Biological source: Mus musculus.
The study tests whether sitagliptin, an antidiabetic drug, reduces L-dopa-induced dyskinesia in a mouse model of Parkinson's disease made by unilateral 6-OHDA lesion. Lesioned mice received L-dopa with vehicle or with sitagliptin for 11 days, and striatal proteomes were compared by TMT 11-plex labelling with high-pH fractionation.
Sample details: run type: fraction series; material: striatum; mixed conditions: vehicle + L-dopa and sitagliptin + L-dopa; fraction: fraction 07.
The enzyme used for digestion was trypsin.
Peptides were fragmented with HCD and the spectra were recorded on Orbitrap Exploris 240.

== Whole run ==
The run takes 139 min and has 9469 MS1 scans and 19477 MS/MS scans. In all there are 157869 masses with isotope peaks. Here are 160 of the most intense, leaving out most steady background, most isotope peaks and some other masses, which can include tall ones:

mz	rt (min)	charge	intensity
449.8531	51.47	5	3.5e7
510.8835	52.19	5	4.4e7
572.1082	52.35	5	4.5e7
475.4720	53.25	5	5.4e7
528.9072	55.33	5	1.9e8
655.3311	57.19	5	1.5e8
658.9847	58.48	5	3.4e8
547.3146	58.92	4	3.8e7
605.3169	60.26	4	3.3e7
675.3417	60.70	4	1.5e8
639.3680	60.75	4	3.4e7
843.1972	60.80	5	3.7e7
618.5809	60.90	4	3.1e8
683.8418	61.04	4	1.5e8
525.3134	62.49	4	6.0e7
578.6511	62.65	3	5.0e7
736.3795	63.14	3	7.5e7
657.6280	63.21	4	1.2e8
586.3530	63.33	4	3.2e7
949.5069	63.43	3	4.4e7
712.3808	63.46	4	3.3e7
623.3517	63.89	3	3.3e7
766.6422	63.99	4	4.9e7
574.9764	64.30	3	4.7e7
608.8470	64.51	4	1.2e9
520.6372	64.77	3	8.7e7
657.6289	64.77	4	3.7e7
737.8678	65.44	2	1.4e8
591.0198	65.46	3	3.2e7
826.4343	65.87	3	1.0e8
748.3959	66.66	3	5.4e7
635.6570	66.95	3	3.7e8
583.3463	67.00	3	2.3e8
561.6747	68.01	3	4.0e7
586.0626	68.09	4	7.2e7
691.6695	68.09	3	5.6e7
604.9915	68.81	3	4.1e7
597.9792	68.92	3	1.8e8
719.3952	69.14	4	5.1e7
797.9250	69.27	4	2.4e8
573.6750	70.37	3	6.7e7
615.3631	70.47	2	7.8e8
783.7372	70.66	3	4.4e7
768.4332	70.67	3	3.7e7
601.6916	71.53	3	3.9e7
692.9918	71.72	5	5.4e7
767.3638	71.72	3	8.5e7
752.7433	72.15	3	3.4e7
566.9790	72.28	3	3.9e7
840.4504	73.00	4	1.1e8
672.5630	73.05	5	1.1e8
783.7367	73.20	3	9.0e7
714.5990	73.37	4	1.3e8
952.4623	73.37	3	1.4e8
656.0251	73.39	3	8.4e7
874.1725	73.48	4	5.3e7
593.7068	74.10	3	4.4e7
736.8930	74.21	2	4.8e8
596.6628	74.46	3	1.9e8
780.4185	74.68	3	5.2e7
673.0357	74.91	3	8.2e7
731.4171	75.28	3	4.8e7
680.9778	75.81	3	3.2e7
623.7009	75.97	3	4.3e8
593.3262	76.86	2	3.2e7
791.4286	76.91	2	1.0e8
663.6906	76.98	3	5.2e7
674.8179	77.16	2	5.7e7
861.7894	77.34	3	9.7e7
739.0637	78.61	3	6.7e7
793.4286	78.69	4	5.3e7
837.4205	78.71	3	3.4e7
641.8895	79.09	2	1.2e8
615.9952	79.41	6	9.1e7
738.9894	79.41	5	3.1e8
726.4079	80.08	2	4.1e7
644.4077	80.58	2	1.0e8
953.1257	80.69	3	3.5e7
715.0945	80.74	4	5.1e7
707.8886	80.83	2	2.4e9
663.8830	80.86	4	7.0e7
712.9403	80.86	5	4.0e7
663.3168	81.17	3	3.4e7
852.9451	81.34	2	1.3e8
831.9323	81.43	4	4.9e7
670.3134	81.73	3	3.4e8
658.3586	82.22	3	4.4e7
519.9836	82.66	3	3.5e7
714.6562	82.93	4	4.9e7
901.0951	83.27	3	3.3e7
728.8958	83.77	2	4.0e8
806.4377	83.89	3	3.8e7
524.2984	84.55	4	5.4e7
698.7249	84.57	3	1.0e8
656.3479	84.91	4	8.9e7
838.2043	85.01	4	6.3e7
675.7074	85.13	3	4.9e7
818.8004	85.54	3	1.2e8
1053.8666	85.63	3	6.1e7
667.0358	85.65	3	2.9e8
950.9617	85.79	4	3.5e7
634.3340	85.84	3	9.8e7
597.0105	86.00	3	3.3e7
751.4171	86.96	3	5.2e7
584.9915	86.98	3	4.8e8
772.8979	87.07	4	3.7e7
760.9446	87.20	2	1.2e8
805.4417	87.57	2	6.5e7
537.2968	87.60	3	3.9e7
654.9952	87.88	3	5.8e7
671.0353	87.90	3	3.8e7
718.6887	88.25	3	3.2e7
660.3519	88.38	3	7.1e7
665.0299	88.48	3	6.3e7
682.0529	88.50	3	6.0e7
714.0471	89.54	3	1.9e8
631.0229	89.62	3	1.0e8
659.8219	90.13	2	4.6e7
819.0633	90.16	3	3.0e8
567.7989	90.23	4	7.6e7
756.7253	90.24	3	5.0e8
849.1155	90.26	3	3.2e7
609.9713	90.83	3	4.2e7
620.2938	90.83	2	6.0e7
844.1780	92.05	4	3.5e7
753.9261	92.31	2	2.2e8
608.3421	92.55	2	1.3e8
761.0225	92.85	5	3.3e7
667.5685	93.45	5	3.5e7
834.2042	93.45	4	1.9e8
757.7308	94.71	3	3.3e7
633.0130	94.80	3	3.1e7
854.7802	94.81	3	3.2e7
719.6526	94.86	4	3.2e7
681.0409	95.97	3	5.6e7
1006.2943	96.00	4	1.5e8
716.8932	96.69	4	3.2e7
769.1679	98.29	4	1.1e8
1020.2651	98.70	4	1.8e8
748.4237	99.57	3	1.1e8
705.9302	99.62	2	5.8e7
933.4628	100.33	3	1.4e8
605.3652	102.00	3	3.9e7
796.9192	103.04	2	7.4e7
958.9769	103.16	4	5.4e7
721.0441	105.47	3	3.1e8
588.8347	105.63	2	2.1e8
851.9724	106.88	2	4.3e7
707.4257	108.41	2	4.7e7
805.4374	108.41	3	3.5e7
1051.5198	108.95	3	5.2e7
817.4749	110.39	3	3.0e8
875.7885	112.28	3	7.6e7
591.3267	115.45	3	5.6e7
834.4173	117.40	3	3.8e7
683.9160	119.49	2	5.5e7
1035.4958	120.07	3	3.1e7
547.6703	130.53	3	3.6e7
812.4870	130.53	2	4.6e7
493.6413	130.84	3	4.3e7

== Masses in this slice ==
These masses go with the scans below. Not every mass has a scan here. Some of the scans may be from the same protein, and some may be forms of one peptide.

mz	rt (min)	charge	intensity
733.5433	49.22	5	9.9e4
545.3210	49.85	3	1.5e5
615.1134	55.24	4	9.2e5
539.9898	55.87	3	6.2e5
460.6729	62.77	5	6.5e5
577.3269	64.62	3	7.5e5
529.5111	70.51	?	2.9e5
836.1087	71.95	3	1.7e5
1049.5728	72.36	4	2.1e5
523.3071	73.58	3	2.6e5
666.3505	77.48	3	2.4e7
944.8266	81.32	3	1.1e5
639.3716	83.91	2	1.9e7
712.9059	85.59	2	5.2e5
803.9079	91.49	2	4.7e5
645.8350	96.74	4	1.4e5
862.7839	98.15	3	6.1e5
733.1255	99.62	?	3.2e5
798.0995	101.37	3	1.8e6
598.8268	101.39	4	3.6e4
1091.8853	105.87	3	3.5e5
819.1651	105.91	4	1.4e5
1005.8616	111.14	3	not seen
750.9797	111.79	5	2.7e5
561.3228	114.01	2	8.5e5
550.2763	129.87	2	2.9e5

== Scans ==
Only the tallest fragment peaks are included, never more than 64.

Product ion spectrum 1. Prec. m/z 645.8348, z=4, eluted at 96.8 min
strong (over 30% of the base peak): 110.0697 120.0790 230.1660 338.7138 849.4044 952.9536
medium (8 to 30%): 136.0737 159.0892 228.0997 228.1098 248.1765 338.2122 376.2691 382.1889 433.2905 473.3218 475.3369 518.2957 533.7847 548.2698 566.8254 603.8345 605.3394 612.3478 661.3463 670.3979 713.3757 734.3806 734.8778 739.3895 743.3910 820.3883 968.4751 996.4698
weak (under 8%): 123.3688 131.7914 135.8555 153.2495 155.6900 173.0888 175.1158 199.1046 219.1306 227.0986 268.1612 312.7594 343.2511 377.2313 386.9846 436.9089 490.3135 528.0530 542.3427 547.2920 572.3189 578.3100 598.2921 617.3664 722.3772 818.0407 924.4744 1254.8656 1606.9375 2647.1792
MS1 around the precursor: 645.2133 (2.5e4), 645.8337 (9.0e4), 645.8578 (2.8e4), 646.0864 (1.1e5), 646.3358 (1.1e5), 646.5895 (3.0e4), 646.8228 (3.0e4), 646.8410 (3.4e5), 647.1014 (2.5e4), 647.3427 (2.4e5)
What each peak is: y1 (376.27), y2 (433.29), y4++ (338.71), y8++ (612.35), y10++ (743.39), b1 (377.23), b2 (490.31), b3 (605.34), b4 (734.38), b5 (849.40), b6 (996.47), b13++ (952.95), y7-NH3++ (547.29), y8-NH3++ (603.83), y9-NH3++ (661.35), y10-NH3++ (734.88), a6 (968.48), int(DIYR) (548.27), immonium F (120.08), immonium Y (136.07), whole tag (230.17)
Candidate: [+229.1629]-FLDEDFVFDIYRDSRGK[+229.1629] [very strong, 99%]
Protein: Translation initiation factor eIF2 assembly protein (Cdc123, Q8CII2)

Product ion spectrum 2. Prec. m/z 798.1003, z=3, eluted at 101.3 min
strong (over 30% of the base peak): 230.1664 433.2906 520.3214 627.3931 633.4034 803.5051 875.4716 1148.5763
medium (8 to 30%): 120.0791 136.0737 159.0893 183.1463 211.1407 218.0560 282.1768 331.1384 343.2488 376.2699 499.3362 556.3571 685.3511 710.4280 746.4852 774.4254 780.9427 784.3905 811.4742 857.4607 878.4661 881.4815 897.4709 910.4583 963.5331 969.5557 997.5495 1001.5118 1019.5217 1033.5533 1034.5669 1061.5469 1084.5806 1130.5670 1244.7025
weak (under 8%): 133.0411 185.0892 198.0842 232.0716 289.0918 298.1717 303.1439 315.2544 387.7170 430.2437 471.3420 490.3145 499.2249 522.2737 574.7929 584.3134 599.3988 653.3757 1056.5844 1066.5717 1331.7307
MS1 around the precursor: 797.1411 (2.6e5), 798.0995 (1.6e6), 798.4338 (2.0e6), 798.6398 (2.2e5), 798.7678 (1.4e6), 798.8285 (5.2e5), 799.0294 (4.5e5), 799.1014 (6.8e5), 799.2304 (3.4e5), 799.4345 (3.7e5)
What each peak is: y1 (376.27), y2 (433.29), y3 (520.32), y4 (633.40), y5 (746.49), y6 (803.51), y7 (963.53), y8 (1034.57), y10 (1244.70), y11 (1331.73), b1 (343.25), b3 (499.34), b4 (556.36), b5 (627.39), b6 (774.43), b7 (875.47), b8 (1061.55), b9 (1148.58), y15-NH3++ (910.46), b6-CH4SO (710.43), b7-CH4SO (811.47), b7-H2O (857.46), b8-CH4SO (997.55), b9-CH4SO (1084.58), b9-H2O (1130.57), a1 (315.25), a3 (471.34), a5 (599.40), a8 (1033.55), int(PL-CO) (183.15), int(SP) (185.09), int(PL) (211.14), int(C[+57.0215]G) (218.06), int(AC[+57.0215]) (232.07), int(PLA) (282.18), int(AC[+57.0215]G) (289.09), int(SPL) (298.17), int(C[+57.0215]GI) (331.14), int(PLAC[+57.0215]G) (499.22), immonium C(cam) (133.04), immonium W (159.09), whole tag (230.17)
Candidate: [+229.1629]-IGVGAM[+15.9949]TWSPLAC[+57.0215]GIISGK[+229.1629] [very strong, 99%]
Protein: Voltage-gated potassium channel subunit beta-1 (Kcnab1, P63143)

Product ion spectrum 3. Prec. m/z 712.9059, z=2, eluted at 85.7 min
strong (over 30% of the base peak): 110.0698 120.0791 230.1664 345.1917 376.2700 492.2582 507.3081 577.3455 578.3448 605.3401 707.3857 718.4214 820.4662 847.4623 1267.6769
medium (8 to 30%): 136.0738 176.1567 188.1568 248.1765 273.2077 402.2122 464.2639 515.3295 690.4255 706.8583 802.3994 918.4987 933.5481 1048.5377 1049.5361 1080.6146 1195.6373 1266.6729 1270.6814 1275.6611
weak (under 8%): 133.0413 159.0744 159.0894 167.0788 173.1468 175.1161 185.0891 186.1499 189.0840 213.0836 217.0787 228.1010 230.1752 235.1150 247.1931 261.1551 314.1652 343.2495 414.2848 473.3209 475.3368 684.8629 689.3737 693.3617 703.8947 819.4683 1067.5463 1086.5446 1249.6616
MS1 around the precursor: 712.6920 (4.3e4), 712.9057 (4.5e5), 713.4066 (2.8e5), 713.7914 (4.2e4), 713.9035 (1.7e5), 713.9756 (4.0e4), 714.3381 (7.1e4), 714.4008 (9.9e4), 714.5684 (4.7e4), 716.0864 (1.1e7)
What each peak is: y1 (376.27), y2 (507.31), y3 (578.34), y4 (707.39), y5 (820.47), y6 (933.55), y7 (1080.61), b1 (345.19), b2 (492.26), b3 (605.34), b4 (718.42), b5 (847.46), b6 (918.50), b7 (1049.54), y4-H2O (689.37), a2 (464.26), a3 (577.35), a4 (690.43), a5 (819.47), p-H2O++ (703.89), int(FL) (261.16), int(IEA) (314.17), immonium F (120.08), whole tag (230.17)
Candidate: [+229.1629]-DFLIEAMK[+229.1629] [very strong, 99%]
Protein: Kelch-like protein 3 (Klhl3, E0CZ16)

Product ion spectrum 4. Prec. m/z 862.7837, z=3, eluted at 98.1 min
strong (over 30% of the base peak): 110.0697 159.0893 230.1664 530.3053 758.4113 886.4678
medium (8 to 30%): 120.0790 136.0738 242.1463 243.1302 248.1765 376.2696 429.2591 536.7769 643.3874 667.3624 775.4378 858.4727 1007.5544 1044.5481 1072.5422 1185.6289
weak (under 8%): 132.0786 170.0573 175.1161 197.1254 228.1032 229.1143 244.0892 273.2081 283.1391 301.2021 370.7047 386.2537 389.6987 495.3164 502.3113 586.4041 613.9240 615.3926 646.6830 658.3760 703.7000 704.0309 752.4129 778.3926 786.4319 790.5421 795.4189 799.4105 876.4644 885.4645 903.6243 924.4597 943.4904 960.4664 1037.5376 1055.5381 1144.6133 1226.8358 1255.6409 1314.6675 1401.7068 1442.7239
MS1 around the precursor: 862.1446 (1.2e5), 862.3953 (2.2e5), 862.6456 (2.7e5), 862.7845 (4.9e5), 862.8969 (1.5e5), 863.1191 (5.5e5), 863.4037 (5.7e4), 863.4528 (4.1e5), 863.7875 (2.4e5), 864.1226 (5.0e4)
What each peak is: y7 (1007.55), y8 (1144.61), y10 (1401.71), b1 (301.20), b2 (429.26), b3 (530.31), b4 (643.39), b5 (758.41), b6 (886.47), b7 (1072.54), b8 (1185.63), b9 (1314.67), b10 (1442.72), y2-H2O (242.15), y2-NH3 (243.13), y9-NH3 (1255.64), a1 (273.21), a3 (502.31), a4 (615.39), a6 (858.47), a7 (1044.55), int(LD) (229.11), int(DQ) (244.09), int(HK[+229.1629]) (495.32), int(HK[+229.1629]GD) (667.36), int(EQHK[+229.1629]) (752.41), immonium H (110.07), immonium F (120.08), immonium W (159.09), whole tag (230.17)
Candidate: [+229.1629]-AQTLDQWLEQHK[+229.1629]GDFAQL [very strong, 99%]
Protein: NmrA-like family domain-containing protein 1 (Nmral1, Q8K2T1)

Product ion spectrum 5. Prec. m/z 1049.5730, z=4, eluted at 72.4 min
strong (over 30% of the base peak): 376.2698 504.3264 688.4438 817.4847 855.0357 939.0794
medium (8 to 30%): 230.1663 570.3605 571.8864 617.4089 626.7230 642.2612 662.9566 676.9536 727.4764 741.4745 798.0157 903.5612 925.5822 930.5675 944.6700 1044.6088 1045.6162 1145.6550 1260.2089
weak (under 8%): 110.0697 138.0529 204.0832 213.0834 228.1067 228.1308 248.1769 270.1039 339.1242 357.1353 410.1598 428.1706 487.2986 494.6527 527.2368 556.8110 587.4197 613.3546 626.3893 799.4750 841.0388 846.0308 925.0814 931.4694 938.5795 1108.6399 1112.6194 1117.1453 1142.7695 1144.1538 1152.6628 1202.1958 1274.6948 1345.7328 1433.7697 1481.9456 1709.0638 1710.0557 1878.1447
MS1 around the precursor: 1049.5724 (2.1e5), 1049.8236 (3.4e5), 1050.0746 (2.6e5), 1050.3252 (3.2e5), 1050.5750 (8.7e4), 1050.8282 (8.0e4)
What each peak is: y1 (376.27), y2 (504.33), y3 (617.41), y4 (688.44), y5 (817.48), y6 (930.57), y7 (1044.61), y8 (1145.66), y9 (1274.69), y10 (1345.73), b1 (587.42), b2 (944.67), b4 (1142.77), b4++ (571.89), b6++ (676.95), b7 (1481.95), b7++ (741.47), b7+++ (494.65), b8++ (798.02), b9 (1709.06), b9++ (855.04), b9+++ (570.36), b10++ (903.56), b11++ (939.08), b11+++ (626.39), b15++ (1117.15), b16++ (1152.66), b17++ (1202.20), y2-NH3 (487.30), y5-H2O (799.48), b9-H2O++ (846.03), b15-NH3++ (1108.64), b16-NH3++ (1144.15), int(PD) (213.08), int(LN) (228.13), int(PDG) (270.10), int(PDGS) (357.14), int(PDGSA) (428.17), int(PDGSAV) (527.24), whole tag (230.17), b11+++ isotope (626.72), b9 isotope (1710.06)
Candidate: [+229.1629]-K[+229.1629]K[+229.1629]PTPIQ[+0.9840]LNPAPDGSAVN[+0.9840]GTSSAETNLEALQK[+229.1629] [strong, 90%] / [+229.1629]-K[+229.1629]K[+229.1629]PTPIQ[+0.9840]LNPAPDGSAVNGTSSAETNLEALQK[+229.1629] picked at isotope +1 [very weak, 5%]
Deamidation and a 13C precursor both add about 1 Da.
Protein: Dual specificity mitogen-activated protein kinase kinase 1 (Map2k1, P31938)

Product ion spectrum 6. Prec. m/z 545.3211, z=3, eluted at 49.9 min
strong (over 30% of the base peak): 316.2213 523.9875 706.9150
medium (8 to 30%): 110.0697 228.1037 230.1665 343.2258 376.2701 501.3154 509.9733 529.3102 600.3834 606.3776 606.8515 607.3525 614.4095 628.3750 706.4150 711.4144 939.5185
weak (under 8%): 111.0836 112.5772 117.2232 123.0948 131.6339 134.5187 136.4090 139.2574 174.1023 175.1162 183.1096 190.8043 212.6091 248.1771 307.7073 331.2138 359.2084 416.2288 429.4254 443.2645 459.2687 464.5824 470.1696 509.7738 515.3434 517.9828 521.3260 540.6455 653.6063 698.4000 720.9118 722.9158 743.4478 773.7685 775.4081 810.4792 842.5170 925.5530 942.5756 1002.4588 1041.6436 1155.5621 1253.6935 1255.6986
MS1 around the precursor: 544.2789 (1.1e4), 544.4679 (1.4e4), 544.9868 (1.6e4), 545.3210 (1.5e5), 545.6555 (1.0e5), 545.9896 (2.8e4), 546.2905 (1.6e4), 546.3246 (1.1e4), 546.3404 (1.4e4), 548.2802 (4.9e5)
What each peak is: y1 (376.27), y3++ (316.22), b1 (359.21), b2 (416.23), b3 (529.31), b4 (628.38), b5 (775.41), y2-NH3 (515.34), y3-NH3 (614.41), y3-NH3++ (307.71), y4-NH3 (743.45), y5-NH3 (842.52), y6-CH4SO (942.58), y7-CH4SO (1041.64), b5-CH4SO (711.41), b6-CH4SO (810.48), b7-CH4SO (939.52), a1 (331.21), a3 (501.32), a4 (600.38), p-CH4SO+++ (523.99), whole tag (230.17)
Candidate: [+229.1629]-EGLVM[+15.9949]VEVRK[+229.1629] [very strong, 99%]
Protein: Staphylococcal nuclease domain-containing protein 1 (Snd1, Q78PY7)

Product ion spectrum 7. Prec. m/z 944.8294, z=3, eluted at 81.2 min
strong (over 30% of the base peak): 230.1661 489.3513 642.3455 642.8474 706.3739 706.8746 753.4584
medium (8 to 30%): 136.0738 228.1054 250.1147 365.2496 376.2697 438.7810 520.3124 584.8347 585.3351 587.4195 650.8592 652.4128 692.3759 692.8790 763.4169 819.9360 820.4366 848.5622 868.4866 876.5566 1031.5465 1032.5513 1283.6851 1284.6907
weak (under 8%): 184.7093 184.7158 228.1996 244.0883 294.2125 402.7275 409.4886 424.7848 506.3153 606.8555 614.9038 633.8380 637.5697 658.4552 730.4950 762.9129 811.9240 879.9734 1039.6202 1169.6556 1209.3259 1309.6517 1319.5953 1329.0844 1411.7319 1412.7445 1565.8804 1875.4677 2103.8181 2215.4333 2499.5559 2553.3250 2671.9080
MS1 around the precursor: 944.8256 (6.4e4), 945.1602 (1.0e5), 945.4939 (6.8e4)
What each peak is: y1 (376.27), y2 (489.35), y3 (652.41), y4 (753.46), y5 (868.49), y6 (1031.55), b1 (587.42), b1++ (294.21), b2 (658.46), b3++ (365.25), b4 (876.56), b4++ (438.78), b5 (1039.62), b5++ (520.31), b6++ (584.83), b7 (1283.69), b7++ (642.35), b8 (1411.73), b8++ (706.37), b9++ (762.91), b10++ (819.94), b7-NH3++ (633.84), a4 (848.56), int(DQ) (244.09), immonium Y (136.07), whole tag (230.17), b6++ isotope (585.34), b7++ isotope (642.85), b8++ isotope (706.87), y6 isotope (1032.55), b8 isotope (1412.74)
Candidate: [+229.1629]-K[+229.1629]AAFYEDQINYYDTYIK[+229.1629] [very strong, 99%]
Protein: Ras GTPase-activating-like protein IQGAP2 (Iqgap2, Q3UQ44)

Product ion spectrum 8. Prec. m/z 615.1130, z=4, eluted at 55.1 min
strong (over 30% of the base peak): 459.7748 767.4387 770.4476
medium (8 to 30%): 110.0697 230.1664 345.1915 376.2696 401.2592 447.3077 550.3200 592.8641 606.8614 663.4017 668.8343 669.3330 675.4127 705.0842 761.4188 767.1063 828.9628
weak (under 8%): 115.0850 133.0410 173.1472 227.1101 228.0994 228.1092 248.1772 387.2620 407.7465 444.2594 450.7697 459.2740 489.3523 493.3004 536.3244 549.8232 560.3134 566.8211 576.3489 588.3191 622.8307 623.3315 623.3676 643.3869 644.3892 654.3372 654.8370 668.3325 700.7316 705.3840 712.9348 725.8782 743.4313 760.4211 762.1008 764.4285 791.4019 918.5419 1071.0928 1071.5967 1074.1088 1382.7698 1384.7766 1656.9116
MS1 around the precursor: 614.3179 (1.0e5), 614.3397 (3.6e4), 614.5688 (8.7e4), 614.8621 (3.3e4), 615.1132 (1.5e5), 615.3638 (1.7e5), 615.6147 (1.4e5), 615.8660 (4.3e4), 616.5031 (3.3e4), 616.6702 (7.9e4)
What each peak is: y1 (376.27), y2 (489.35), y4 (675.41), y6 (918.54), y6++ (459.77), y8++ (566.82), y9++ (623.37), y13 (1656.91), y13++ (828.96), y15+++ (705.08), b1 (345.19), b2 (444.26), b3++ (401.26), b5++ (493.30), b6++ (550.32), b7++ (606.86), b8++ (663.40), b9++ (712.93), b10++ (770.45), y5-NH3++ (407.75), y6-H2O++ (450.77), whole tag (230.17)
Candidate: [+229.1629]-DVK[+229.1629]PSNILVN[+0.9840]SRGEIK[+229.1629] [very strong, 99%]
Protein: Dual specificity mitogen-activated protein kinase kinase 1 (Map2k1, P31938) (or a close relative)

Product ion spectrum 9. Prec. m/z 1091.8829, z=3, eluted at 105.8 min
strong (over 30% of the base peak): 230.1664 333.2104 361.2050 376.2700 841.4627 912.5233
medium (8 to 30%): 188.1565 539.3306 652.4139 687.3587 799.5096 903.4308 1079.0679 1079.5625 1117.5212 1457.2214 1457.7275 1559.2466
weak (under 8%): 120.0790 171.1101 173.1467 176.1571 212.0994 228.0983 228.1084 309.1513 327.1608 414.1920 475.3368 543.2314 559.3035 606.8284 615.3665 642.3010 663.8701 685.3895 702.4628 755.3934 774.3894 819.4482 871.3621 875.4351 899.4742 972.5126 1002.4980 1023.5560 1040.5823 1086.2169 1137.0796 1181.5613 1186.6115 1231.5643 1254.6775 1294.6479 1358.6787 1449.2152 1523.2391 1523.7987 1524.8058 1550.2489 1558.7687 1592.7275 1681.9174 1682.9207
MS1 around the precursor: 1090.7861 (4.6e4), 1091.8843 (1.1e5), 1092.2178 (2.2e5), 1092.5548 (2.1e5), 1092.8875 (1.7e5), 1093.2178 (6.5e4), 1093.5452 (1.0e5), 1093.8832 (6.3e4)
What each peak is: y1 (376.27), y2 (539.33), y3 (652.41), y5 (912.52), y6 (1040.58), y8 (1254.68), y12 (1681.92), y12++ (841.46), y14++ (972.51), y16++ (1079.07), y23++ (1457.22), b1 (361.21), b3 (559.30), b4 (687.36), b5 (774.39), b6 (903.43), b7 (1002.50), b8 (1117.52), b9 (1231.56), b12 (1592.73), b19++ (1181.56), y6-NH3 (1023.56), a1 (333.21), a6 (875.44), p-NH3+++ (1086.22), int(GL) (171.11), int(PTQ-H2O) (309.15), int(PTQ) (327.16), int(PTQS) (414.19), int(PTQSE) (543.23), int(PTQSEV) (642.30), immonium F (120.08), whole tag (230.17), y16++ isotope (1079.56), y23++ isotope (1457.73), y12 isotope (1682.92)
Candidate: [+229.1629]-MPTQSEVDNVFDTGLRDVQPYLYK[+229.1629] [very strong, 99%]
Protein: Autophagy-related protein 101 (Atg101, Q9D8Z6)

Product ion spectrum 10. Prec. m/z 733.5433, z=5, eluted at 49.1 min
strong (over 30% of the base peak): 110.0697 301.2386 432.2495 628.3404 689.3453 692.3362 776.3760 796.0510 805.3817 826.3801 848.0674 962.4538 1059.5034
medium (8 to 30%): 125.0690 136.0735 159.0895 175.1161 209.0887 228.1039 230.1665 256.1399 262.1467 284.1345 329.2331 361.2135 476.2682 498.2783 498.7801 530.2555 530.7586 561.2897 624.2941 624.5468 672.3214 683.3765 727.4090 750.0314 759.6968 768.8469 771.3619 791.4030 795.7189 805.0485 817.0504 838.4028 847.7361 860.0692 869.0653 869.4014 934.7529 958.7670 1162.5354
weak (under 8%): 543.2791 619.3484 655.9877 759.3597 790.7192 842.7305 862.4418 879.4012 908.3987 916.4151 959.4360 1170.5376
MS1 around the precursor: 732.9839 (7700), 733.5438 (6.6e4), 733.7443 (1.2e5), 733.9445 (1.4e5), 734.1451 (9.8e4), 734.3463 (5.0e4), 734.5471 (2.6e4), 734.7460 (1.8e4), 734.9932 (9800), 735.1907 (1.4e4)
What each peak is: y1 (175.12), y2 (262.15), y3 (361.21), y4 (432.25), y5 (561.29), y6 (689.35), y7 (776.38), y8 (962.45), y9 (1059.50), y9++ (530.26), y18+++ (759.36), y23+++ (934.75), b1 (329.23), b2 (476.27), b4 (692.34), b5 (791.40), b6 (862.44), b18++ (1170.54), b19+++ (826.38), b20+++ (869.07), y5-H2O (543.28), y6-NH3 (672.32), b4-CH4SO (628.34), b5-CH4SO (727.41), a1 (301.24), int(PW-CO) (256.14), int(PW) (284.13), immonium H (110.07), immonium Y (136.07), immonium W (159.09), whole tag (230.17), y9++ isotope (530.76), y18+++ isotope (759.70), b20+++ isotope (869.40)
Candidate: [+229.1629]-VM[+15.9949]TDVAGNPEEERRAEFYHQPWSQEAVSR [very strong, 99%]
Protein: SWI/SNF-related matrix-associated actin-dependent regulator of chromatin subfamily D member 3 (Smarcd3, Q6P9Z1)

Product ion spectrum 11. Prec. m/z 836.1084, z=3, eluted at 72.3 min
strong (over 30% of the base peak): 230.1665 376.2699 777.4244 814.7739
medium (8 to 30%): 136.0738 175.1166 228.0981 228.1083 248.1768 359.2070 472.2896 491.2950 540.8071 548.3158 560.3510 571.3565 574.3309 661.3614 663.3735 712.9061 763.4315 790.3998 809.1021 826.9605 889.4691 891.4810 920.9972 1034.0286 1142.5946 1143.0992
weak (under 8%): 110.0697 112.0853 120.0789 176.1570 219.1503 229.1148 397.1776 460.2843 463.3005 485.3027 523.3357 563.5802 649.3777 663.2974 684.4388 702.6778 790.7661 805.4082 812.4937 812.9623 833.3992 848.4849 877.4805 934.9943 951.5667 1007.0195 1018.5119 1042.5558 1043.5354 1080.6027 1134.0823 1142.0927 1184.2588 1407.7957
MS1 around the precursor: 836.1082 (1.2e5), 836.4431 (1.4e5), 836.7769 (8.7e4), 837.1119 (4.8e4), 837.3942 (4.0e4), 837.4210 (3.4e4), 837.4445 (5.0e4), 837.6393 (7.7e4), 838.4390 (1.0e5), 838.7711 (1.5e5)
What each peak is: y1 (376.27), y2 (491.30), b1 (359.21), b2 (472.29), b3 (571.36), b4 (684.44), b5 (812.49), b9++ (663.37), b10++ (712.91), b11++ (777.42), b12++ (826.96), b13++ (891.48), b14++ (934.99), y3-CH4SO (574.33), y4-CH4SO (661.36), y5-CH4SO (790.40), y6-CH4SO (889.47), y7-CH4SO (1018.51), b6-NH3 (951.57), b7-NH3 (1080.60), b7-NH3++ (540.81), p-CH4SO+++ (814.77), immonium R-NH3 (112.09), whole tag (230.17)
Candidate: [+229.1629]-ELVLQREVEVEVESM[+15.9949]DK[+229.1629] [very strong, 99%]
Protein: Staphylococcal nuclease domain-containing protein 1 (Snd1, Q78PY7)

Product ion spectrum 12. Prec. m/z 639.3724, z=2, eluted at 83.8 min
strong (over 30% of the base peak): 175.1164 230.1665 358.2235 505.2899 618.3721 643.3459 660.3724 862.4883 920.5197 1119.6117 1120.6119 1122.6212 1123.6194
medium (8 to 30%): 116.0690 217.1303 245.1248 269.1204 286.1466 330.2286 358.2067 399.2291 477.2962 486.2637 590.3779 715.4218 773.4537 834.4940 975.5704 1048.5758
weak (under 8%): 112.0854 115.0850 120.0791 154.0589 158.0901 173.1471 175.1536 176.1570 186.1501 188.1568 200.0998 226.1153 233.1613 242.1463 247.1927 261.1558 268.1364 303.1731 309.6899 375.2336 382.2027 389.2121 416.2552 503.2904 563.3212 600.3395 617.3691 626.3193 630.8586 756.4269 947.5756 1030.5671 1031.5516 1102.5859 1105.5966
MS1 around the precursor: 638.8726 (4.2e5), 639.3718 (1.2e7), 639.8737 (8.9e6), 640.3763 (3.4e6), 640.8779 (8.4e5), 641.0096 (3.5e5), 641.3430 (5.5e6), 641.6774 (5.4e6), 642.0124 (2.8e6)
What each peak is: y1 (175.12), y2 (303.17), y3 (416.26), y4 (563.32), y5 (660.37), y6 (773.45), y7 (920.52), b1 (358.22), b2 (505.29), b3 (618.37), b4 (715.42), b5 (862.49), b6 (975.57), y1-NH3 (158.09), y2-NH3 (286.15), y3-NH3 (399.23), y5-NH3 (643.35), y6-NH3 (756.43), a1 (330.23), a2 (477.30), a3 (590.38), a5 (834.49), a6 (947.58), p-NH3++ (630.86), int(PF-CO) (217.13), int(FL-CO) (233.16), int(LQ) (242.15), int(PF) (245.12), int(FL) (261.16), int(FLP) (358.21), int(FLQ) (389.21), int(PFLQ) (486.26), immonium R-NH3 (112.09), immonium F (120.08), whole tag (230.17)
Candidate: [+229.1629]-QFLPFLQR [very strong, 99%]
Protein: Staphylococcal nuclease domain-containing protein 1 (Snd1, Q78PY7)

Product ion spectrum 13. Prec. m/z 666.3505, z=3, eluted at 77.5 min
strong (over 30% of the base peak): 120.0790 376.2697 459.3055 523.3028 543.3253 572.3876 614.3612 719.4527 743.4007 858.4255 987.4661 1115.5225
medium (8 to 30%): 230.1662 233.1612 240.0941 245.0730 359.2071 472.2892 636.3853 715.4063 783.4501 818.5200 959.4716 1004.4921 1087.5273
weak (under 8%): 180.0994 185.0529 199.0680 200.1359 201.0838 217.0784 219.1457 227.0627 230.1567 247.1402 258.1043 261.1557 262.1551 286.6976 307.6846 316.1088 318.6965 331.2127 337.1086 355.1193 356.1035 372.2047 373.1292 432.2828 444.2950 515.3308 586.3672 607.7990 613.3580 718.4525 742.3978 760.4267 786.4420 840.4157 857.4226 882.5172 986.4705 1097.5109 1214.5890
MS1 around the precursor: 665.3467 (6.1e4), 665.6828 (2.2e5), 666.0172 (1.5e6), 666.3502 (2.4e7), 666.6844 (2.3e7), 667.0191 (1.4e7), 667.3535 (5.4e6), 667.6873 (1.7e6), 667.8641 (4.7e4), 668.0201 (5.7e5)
What each peak is: y1 (376.27), y2 (523.30), y2++ (262.16), y3 (636.39), y3++ (318.70), y4 (783.45), y5 (882.52), b1 (359.21), b2 (472.29), b3 (543.33), b4 (614.36), b5 (743.40), b6 (858.43), b7 (987.47), b8 (1115.52), b9 (1214.59), y2-CH4SO (459.31), y2-CH4SO++ (230.16), y3-CH4SO (572.39), y3-CH4SO++ (286.70), y4-CH4SO (719.45), y5-CH4SO (818.52), b6-H2O (840.42), b8-H2O (1097.51), a1 (331.21), a2 (444.30), a3 (515.33), a4 (586.37), a5 (715.41), a7 (959.47), a8 (1087.53), int(AE) (201.08), int(ED-CO) (217.08), int(VF-CO) (219.15), int(ED-H2O) (227.06), int(FL-CO) (233.16), int(EQ-H2O) (240.09), int(ED) (245.07), int(VF) (247.14), int(EQ) (258.10), int(FL) (261.16), int(AED) (316.11), int(DEQ-H2O) (355.12), int(DEQ) (373.13), immonium F (120.08), whole tag (230.17)
Candidate: [+229.1629]-ELAAEDEQVFLM[+15.9949]K[+229.1629] [very strong, 99%]
Protein: Cytoplasmic dynein 1 light intermediate chain 2 (Dync1li2, Q6PDL0)

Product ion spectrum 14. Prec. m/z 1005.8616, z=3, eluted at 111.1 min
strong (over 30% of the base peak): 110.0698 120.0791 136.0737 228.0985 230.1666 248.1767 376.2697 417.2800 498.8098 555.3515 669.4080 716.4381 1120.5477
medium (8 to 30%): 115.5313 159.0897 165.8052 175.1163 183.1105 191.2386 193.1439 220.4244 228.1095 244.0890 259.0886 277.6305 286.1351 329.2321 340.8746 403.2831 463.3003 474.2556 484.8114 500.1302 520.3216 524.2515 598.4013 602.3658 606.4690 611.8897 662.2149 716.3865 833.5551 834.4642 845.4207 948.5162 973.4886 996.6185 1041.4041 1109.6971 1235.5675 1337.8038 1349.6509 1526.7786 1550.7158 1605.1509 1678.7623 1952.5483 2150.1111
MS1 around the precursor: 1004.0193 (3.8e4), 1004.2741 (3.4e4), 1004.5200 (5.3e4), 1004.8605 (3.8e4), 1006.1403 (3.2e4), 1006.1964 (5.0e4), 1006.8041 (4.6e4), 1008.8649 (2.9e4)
What each peak is: y1 (175.12), y4 (474.26), y6 (716.39), y7 (845.42), y8 (973.49), y9 (1120.55), y10 (1235.57), y13 (1550.72), y14 (1678.76), b3 (833.56), b3++ (417.28), b4 (996.62), b4++ (498.81), b5 (1109.70), b5++ (555.35), b6++ (611.89), b7 (1337.80), b7++ (669.41), b10++ (834.46), b12++ (948.52), int(DQ) (244.09), int(EE) (259.09), immonium F (120.08), immonium Y (136.07), whole tag (230.17)
Candidate: [+229.1629]-K[+229.1629]FVYLLDQSDLDFQEELEVAR [very strong, 99%]
Protein: Ras GTPase-activating-like protein IQGAP2 (Iqgap2, Q3UQ44)

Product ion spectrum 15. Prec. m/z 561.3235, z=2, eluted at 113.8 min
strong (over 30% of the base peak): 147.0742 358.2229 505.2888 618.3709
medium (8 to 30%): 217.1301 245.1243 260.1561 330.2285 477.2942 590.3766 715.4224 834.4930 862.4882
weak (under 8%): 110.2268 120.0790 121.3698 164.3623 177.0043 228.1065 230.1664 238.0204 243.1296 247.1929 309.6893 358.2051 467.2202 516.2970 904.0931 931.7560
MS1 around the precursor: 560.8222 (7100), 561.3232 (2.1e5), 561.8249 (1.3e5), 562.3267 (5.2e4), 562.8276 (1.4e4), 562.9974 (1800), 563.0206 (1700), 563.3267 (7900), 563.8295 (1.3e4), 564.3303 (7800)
Against scan 12, the neutral mass is about 156.10 Da lighter. The peaks in common include that scan's b1, b2, b3, b4 and b5. Shifted by that mass: that scan's y2 to 147.07 (y1 here), y3 to 260.16 (y2 here).
What each peak is: y1 (147.07), y2 (260.16), b1 (358.22), b2 (505.29), b3 (618.37), b4 (715.42), b5 (862.49), y2-NH3 (243.13), a1 (330.23), a2 (477.29), a3 (590.38), a5 (834.49), int(PF-CO) (217.13), int(PF) (245.12), int(FLP) (358.21), immonium F (120.08), whole tag (230.17)
Candidate: [+229.1629]-QFLPFLQ [very strong, 99%]
Protein: Staphylococcal nuclease domain-containing protein 1 (Snd1, Q78PY7)

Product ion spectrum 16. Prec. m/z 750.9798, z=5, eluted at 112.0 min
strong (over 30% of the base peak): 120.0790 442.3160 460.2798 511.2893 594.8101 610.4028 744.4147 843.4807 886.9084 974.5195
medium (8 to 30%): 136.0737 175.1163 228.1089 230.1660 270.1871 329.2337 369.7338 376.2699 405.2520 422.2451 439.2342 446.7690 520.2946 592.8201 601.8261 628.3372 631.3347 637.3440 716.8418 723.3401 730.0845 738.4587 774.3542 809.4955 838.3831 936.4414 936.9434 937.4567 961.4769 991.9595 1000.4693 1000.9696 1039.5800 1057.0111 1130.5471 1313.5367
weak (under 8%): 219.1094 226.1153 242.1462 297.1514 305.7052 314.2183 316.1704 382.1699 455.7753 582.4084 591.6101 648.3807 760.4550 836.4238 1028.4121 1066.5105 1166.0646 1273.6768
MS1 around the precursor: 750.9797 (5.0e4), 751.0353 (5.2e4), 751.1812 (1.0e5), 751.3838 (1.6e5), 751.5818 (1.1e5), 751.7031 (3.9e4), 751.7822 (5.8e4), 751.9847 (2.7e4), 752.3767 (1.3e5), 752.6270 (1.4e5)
What each peak is: y1 (175.12), y4 (460.28), y9 (961.48), y11++ (594.81), y13++ (716.84), y14++ (774.35), y15++ (838.38), y16++ (886.91), y16+++ (591.61), y17++ (936.44), y18++ (1000.47), y19++ (1057.01), y20++ (1130.55), y21++ (1166.06), b1 (329.23), b2 (442.32), b4 (610.40), b5 (738.46), b6 (809.50), b8 (1039.58), b10 (1273.68), y18-NH3++ (991.96), a4 (582.41), int(AF) (219.11), int(PQ) (226.12), int(IQ) (242.15), int(PAQ) (297.15), int(YAF) (382.17), immonium F (120.08), immonium Y (136.07), whole tag (230.17), y17++ isotope (936.94), y18++ isotope (1000.97)
Candidate: [+229.1629]-VLPAQATEYAFAFIQVPQDEDARTDAVDSVVR [very strong, 99%]
Protein: Staphylococcal nuclease domain-containing protein 1 (Snd1, Q78PY7)

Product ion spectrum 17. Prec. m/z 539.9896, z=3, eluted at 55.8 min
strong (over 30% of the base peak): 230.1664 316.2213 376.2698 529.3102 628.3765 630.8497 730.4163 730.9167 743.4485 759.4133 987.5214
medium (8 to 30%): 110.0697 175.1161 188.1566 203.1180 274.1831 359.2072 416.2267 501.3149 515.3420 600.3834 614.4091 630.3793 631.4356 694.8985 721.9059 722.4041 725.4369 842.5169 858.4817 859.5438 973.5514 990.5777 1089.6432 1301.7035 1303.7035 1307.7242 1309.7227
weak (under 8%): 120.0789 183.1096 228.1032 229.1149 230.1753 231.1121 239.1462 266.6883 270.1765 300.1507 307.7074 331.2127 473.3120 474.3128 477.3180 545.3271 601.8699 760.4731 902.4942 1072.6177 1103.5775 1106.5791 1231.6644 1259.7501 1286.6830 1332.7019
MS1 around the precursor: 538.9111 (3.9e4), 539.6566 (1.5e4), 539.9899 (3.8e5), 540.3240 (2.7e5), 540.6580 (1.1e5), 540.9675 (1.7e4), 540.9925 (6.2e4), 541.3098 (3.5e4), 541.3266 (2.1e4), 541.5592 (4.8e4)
Compared with scan 6, the neutral mass is about 15.99 Da lighter. The peaks in common include that scan's b1, b2, b3, b4, y1 and y3++. Moved by the same mass: that scan's b5 to 759.41.
What each peak is: y1 (376.27), y2++ (266.69), y3 (631.44), y3++ (316.22), y4 (760.47), y5 (859.54), y6 (990.58), y7 (1089.64), y7++ (545.33), y8++ (601.87), y9 (1259.75), y9++ (630.38), b1 (359.21), b2 (416.23), b3 (529.31), b4 (628.38), b5 (759.41), b6 (858.48), b7 (987.52), y2-NH3 (515.34), y3-NH3 (614.41), y3-NH3++ (307.71), y4-NH3 (743.45), y5-NH3 (842.52), y6-NH3 (973.55), y7-NH3 (1072.62), a1 (331.21), a3 (501.31), a4 (600.38), int(VM-CO) (203.12), int(VE) (229.11), int(VM) (231.11), int(GLV) (270.18), whole tag (230.17)
Candidate: [+229.1629]-EGLVMVEVRK[+229.1629] [very strong, 99%]
Protein: Staphylococcal nuclease domain-containing protein 1 (Snd1, Q78PY7)

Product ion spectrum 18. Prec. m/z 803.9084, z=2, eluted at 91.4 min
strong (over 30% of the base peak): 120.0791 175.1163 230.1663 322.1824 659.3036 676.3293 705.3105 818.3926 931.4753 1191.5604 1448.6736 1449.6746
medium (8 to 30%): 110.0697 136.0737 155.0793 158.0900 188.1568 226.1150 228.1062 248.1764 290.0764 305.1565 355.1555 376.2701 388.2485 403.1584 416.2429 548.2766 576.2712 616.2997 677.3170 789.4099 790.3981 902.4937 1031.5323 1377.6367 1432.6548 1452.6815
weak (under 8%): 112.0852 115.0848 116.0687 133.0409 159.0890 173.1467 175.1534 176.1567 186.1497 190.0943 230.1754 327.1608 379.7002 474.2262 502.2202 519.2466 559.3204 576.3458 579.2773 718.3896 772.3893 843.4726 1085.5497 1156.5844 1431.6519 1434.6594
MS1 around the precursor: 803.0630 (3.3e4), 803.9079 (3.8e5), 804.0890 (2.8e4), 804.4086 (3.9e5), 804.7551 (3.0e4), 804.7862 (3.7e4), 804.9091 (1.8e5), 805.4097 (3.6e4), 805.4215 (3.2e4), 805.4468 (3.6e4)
What each peak is: y1 (175.12), y2 (322.18), y5 (579.28), y6 (676.33), y7 (789.41), y8 (902.49), y9 (1031.53), y10 (1191.56), b1 (416.24), b2 (576.27), b3 (705.31), b4 (818.39), b5 (931.48), b7 (1085.55), b8 (1156.58), y1-NH3 (158.09), y2-NH3 (305.16), y6-NH3 (659.30), y7-NH3 (772.39), a1 (388.25), a2 (548.28), a3 (677.32), a4 (790.40), int(PG) (155.08), int(PGA) (226.12), int(C[+57.0215]E) (290.08), int(PGAE) (355.16), int(C[+57.0215]EL) (403.16), int(PGAEF) (502.22), immonium R-NH3 (112.09), immonium F (120.08), immonium C(cam) (133.04), immonium W (159.09), whole tag (230.17)
Candidate: [+229.1629]-WC[+57.0215]ELIPGAEFR [very strong, 99%]
Protein: Translation initiation factor eIF2 assembly protein (Cdc123, Q8CII2)

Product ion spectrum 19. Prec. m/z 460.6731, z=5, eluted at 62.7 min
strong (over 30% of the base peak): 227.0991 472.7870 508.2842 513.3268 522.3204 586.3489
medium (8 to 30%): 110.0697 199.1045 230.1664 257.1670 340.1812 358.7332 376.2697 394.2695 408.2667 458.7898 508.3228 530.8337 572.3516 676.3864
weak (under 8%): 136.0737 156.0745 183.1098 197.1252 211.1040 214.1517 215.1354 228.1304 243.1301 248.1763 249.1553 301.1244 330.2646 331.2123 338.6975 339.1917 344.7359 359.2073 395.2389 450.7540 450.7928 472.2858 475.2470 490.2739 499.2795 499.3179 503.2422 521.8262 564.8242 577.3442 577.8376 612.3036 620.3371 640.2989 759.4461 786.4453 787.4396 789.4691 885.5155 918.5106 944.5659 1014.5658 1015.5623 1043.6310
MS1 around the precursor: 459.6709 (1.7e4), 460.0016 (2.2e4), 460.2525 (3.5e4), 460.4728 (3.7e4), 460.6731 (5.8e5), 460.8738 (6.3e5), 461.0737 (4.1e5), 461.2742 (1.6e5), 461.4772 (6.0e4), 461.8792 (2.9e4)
What each peak is: y1 (376.27), y2 (513.33), y2++ (257.17), y3 (676.39), y3++ (338.70), y4 (789.47), y4++ (395.24), y5 (918.51), y6 (1015.56), y6++ (508.28), y6+++ (339.19), y7++ (564.82), b1 (359.21), b2++ (358.73), b3++ (408.27), b4 (944.57), b4++ (472.79), b5 (1043.63), b5++ (522.32), b6++ (586.35), y5-H2O++ (450.75), y6-H2O++ (499.28), y8-NH3++ (620.34), b6-H2O++ (577.34), b6-NH3++ (577.84), a1 (331.21), int(PE-CO) (199.10), int(EL-CO) (215.14), int(PE) (227.10), int(VQ) (228.13), int(EL) (243.13), int(YH) (301.12), int(LPE) (340.18), int(PELY) (503.24), int(PELYH) (640.30), immonium H (110.07), immonium Y (136.07), whole tag (230.17)
Candidate: [+229.1629]-EK[+229.1629]VEVQLPELYHK[+229.1629] [very strong, 99%]
Protein: Voltage-gated potassium channel subunit beta-1 (Kcnab1, P63143)

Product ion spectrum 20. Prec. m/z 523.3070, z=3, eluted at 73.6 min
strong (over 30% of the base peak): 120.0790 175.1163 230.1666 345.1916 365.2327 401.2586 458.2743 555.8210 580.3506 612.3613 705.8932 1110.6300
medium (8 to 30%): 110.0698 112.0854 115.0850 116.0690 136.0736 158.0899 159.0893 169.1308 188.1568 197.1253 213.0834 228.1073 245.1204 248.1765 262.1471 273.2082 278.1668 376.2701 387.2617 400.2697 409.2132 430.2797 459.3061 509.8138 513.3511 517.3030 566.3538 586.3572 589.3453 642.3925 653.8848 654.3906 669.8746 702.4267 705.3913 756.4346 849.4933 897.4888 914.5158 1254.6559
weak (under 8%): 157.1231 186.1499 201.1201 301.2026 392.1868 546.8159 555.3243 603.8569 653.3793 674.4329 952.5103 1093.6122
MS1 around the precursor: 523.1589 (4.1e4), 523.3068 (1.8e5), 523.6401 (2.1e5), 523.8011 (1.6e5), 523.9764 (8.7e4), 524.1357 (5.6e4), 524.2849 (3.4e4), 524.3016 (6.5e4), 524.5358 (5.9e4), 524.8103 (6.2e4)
What each peak is: none made
Candidate: none found

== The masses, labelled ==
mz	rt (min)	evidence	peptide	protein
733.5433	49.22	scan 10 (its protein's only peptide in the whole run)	[+229.1629]-VM[+15.9949]TDVAGNPEEERRAEFYHQPWSQEAVSR	Smarcd3 (rests on one peptide)
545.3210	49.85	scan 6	[+229.1629]-EGLVM[+15.9949]VEVRK[+229.1629]	Snd1
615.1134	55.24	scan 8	[+229.1629]-DVK[+229.1629]PSNILVN[+0.9840]SRGEIK[+229.1629]	Map2k1 (or a close relative)
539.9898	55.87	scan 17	[+229.1629]-EGLVMVEVRK[+229.1629]	Snd1
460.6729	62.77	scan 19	[+229.1629]-EK[+229.1629]VEVQLPELYHK[+229.1629]	Kcnab1
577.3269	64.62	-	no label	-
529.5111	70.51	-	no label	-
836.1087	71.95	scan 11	[+229.1629]-ELVLQREVEVEVESM[+15.9949]DK[+229.1629]	Snd1
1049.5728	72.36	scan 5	[+229.1629]-K[+229.1629]K[+229.1629]PTPIQ[+0.9840]LNPAPDGSAVN[+0.9840]GTSSAETNLEALQK[+229.1629]	Map2k1
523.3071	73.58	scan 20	no label	-
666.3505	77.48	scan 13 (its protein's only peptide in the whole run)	[+229.1629]-ELAAEDEQVFLM[+15.9949]K[+229.1629]	Dync1li2 (rests on one peptide)
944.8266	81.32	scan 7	[+229.1629]-K[+229.1629]AAFYEDQINYYDTYIK[+229.1629]	Iqgap2
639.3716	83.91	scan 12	[+229.1629]-QFLPFLQR	Snd1
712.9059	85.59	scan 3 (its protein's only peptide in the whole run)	[+229.1629]-DFLIEAMK[+229.1629]	Klhl3 (rests on one peptide)
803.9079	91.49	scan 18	[+229.1629]-WC[+57.0215]ELIPGAEFR	Cdc123
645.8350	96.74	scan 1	[+229.1629]-FLDEDFVFDIYRDSRGK[+229.1629]	Cdc123
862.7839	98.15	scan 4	[+229.1629]-AQTLDQWLEQHK[+229.1629]GDFAQL	Nmral1
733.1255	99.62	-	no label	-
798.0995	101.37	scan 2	[+229.1629]-IGVGAM[+15.9949]TWSPLAC[+57.0215]GIISGK[+229.1629]	Kcnab1
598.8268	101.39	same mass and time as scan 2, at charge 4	[+229.1629]-IGVGAM[+15.9949]TWSPLAC[+57.0215]GIISGK[+229.1629]	Kcnab1
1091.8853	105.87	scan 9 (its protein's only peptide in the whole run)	[+229.1629]-MPTQSEVDNVFDTGLRDVQPYLYK[+229.1629]	Atg101 (rests on one peptide)
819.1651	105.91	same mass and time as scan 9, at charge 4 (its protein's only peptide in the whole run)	[+229.1629]-MPTQSEVDNVFDTGLRDVQPYLYK[+229.1629]	Atg101 (rests on one peptide)
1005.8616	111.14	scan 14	[+229.1629]-K[+229.1629]FVYLLDQSDLDFQEELEVAR	Iqgap2
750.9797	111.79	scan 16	[+229.1629]-VLPAQATEYAFAFIQVPQDEDARTDAVDSVVR	Snd1
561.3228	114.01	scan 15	[+229.1629]-QFLPFLQ	Snd1
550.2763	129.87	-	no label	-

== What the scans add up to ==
- Scans 1 and 18: 2 peptides of Translation initiation factor eIF2 assembly protein (Cdc123, Q8CII2). These scans cover residues 169-179 and 225-241 of its 336 residues.
- Scans 2 and 19: 2 peptides of Voltage-gated potassium channel subunit beta-1 (Kcnab1, P63143). These scans cover residues 257-288 of its 401 residues.
- Scans 5 and 8: 2 peptides of Dual specificity mitogen-activated protein kinase kinase 1 (Map2k1, P31938). These scans cover residues 4-35 and 190-205 of its 393 residues. 1 of the peptides could also come from a close relative.
- Scans 6, 11, 12, 15, 16 and 17: 5 peptides of Staphylococcal nuclease domain-containing protein 1 (Snd1, Q78PY7). These scans cover residues 516-523, 587-603, 788-819 and 858-867 of its 910 residues.
- Scans 7 and 14: 2 peptides of Ras GTPase-activating-like protein IQGAP2 (Iqgap2, Q3UQ44). These scans cover residues 786-806 and 1431-1447 of its 1575 residues.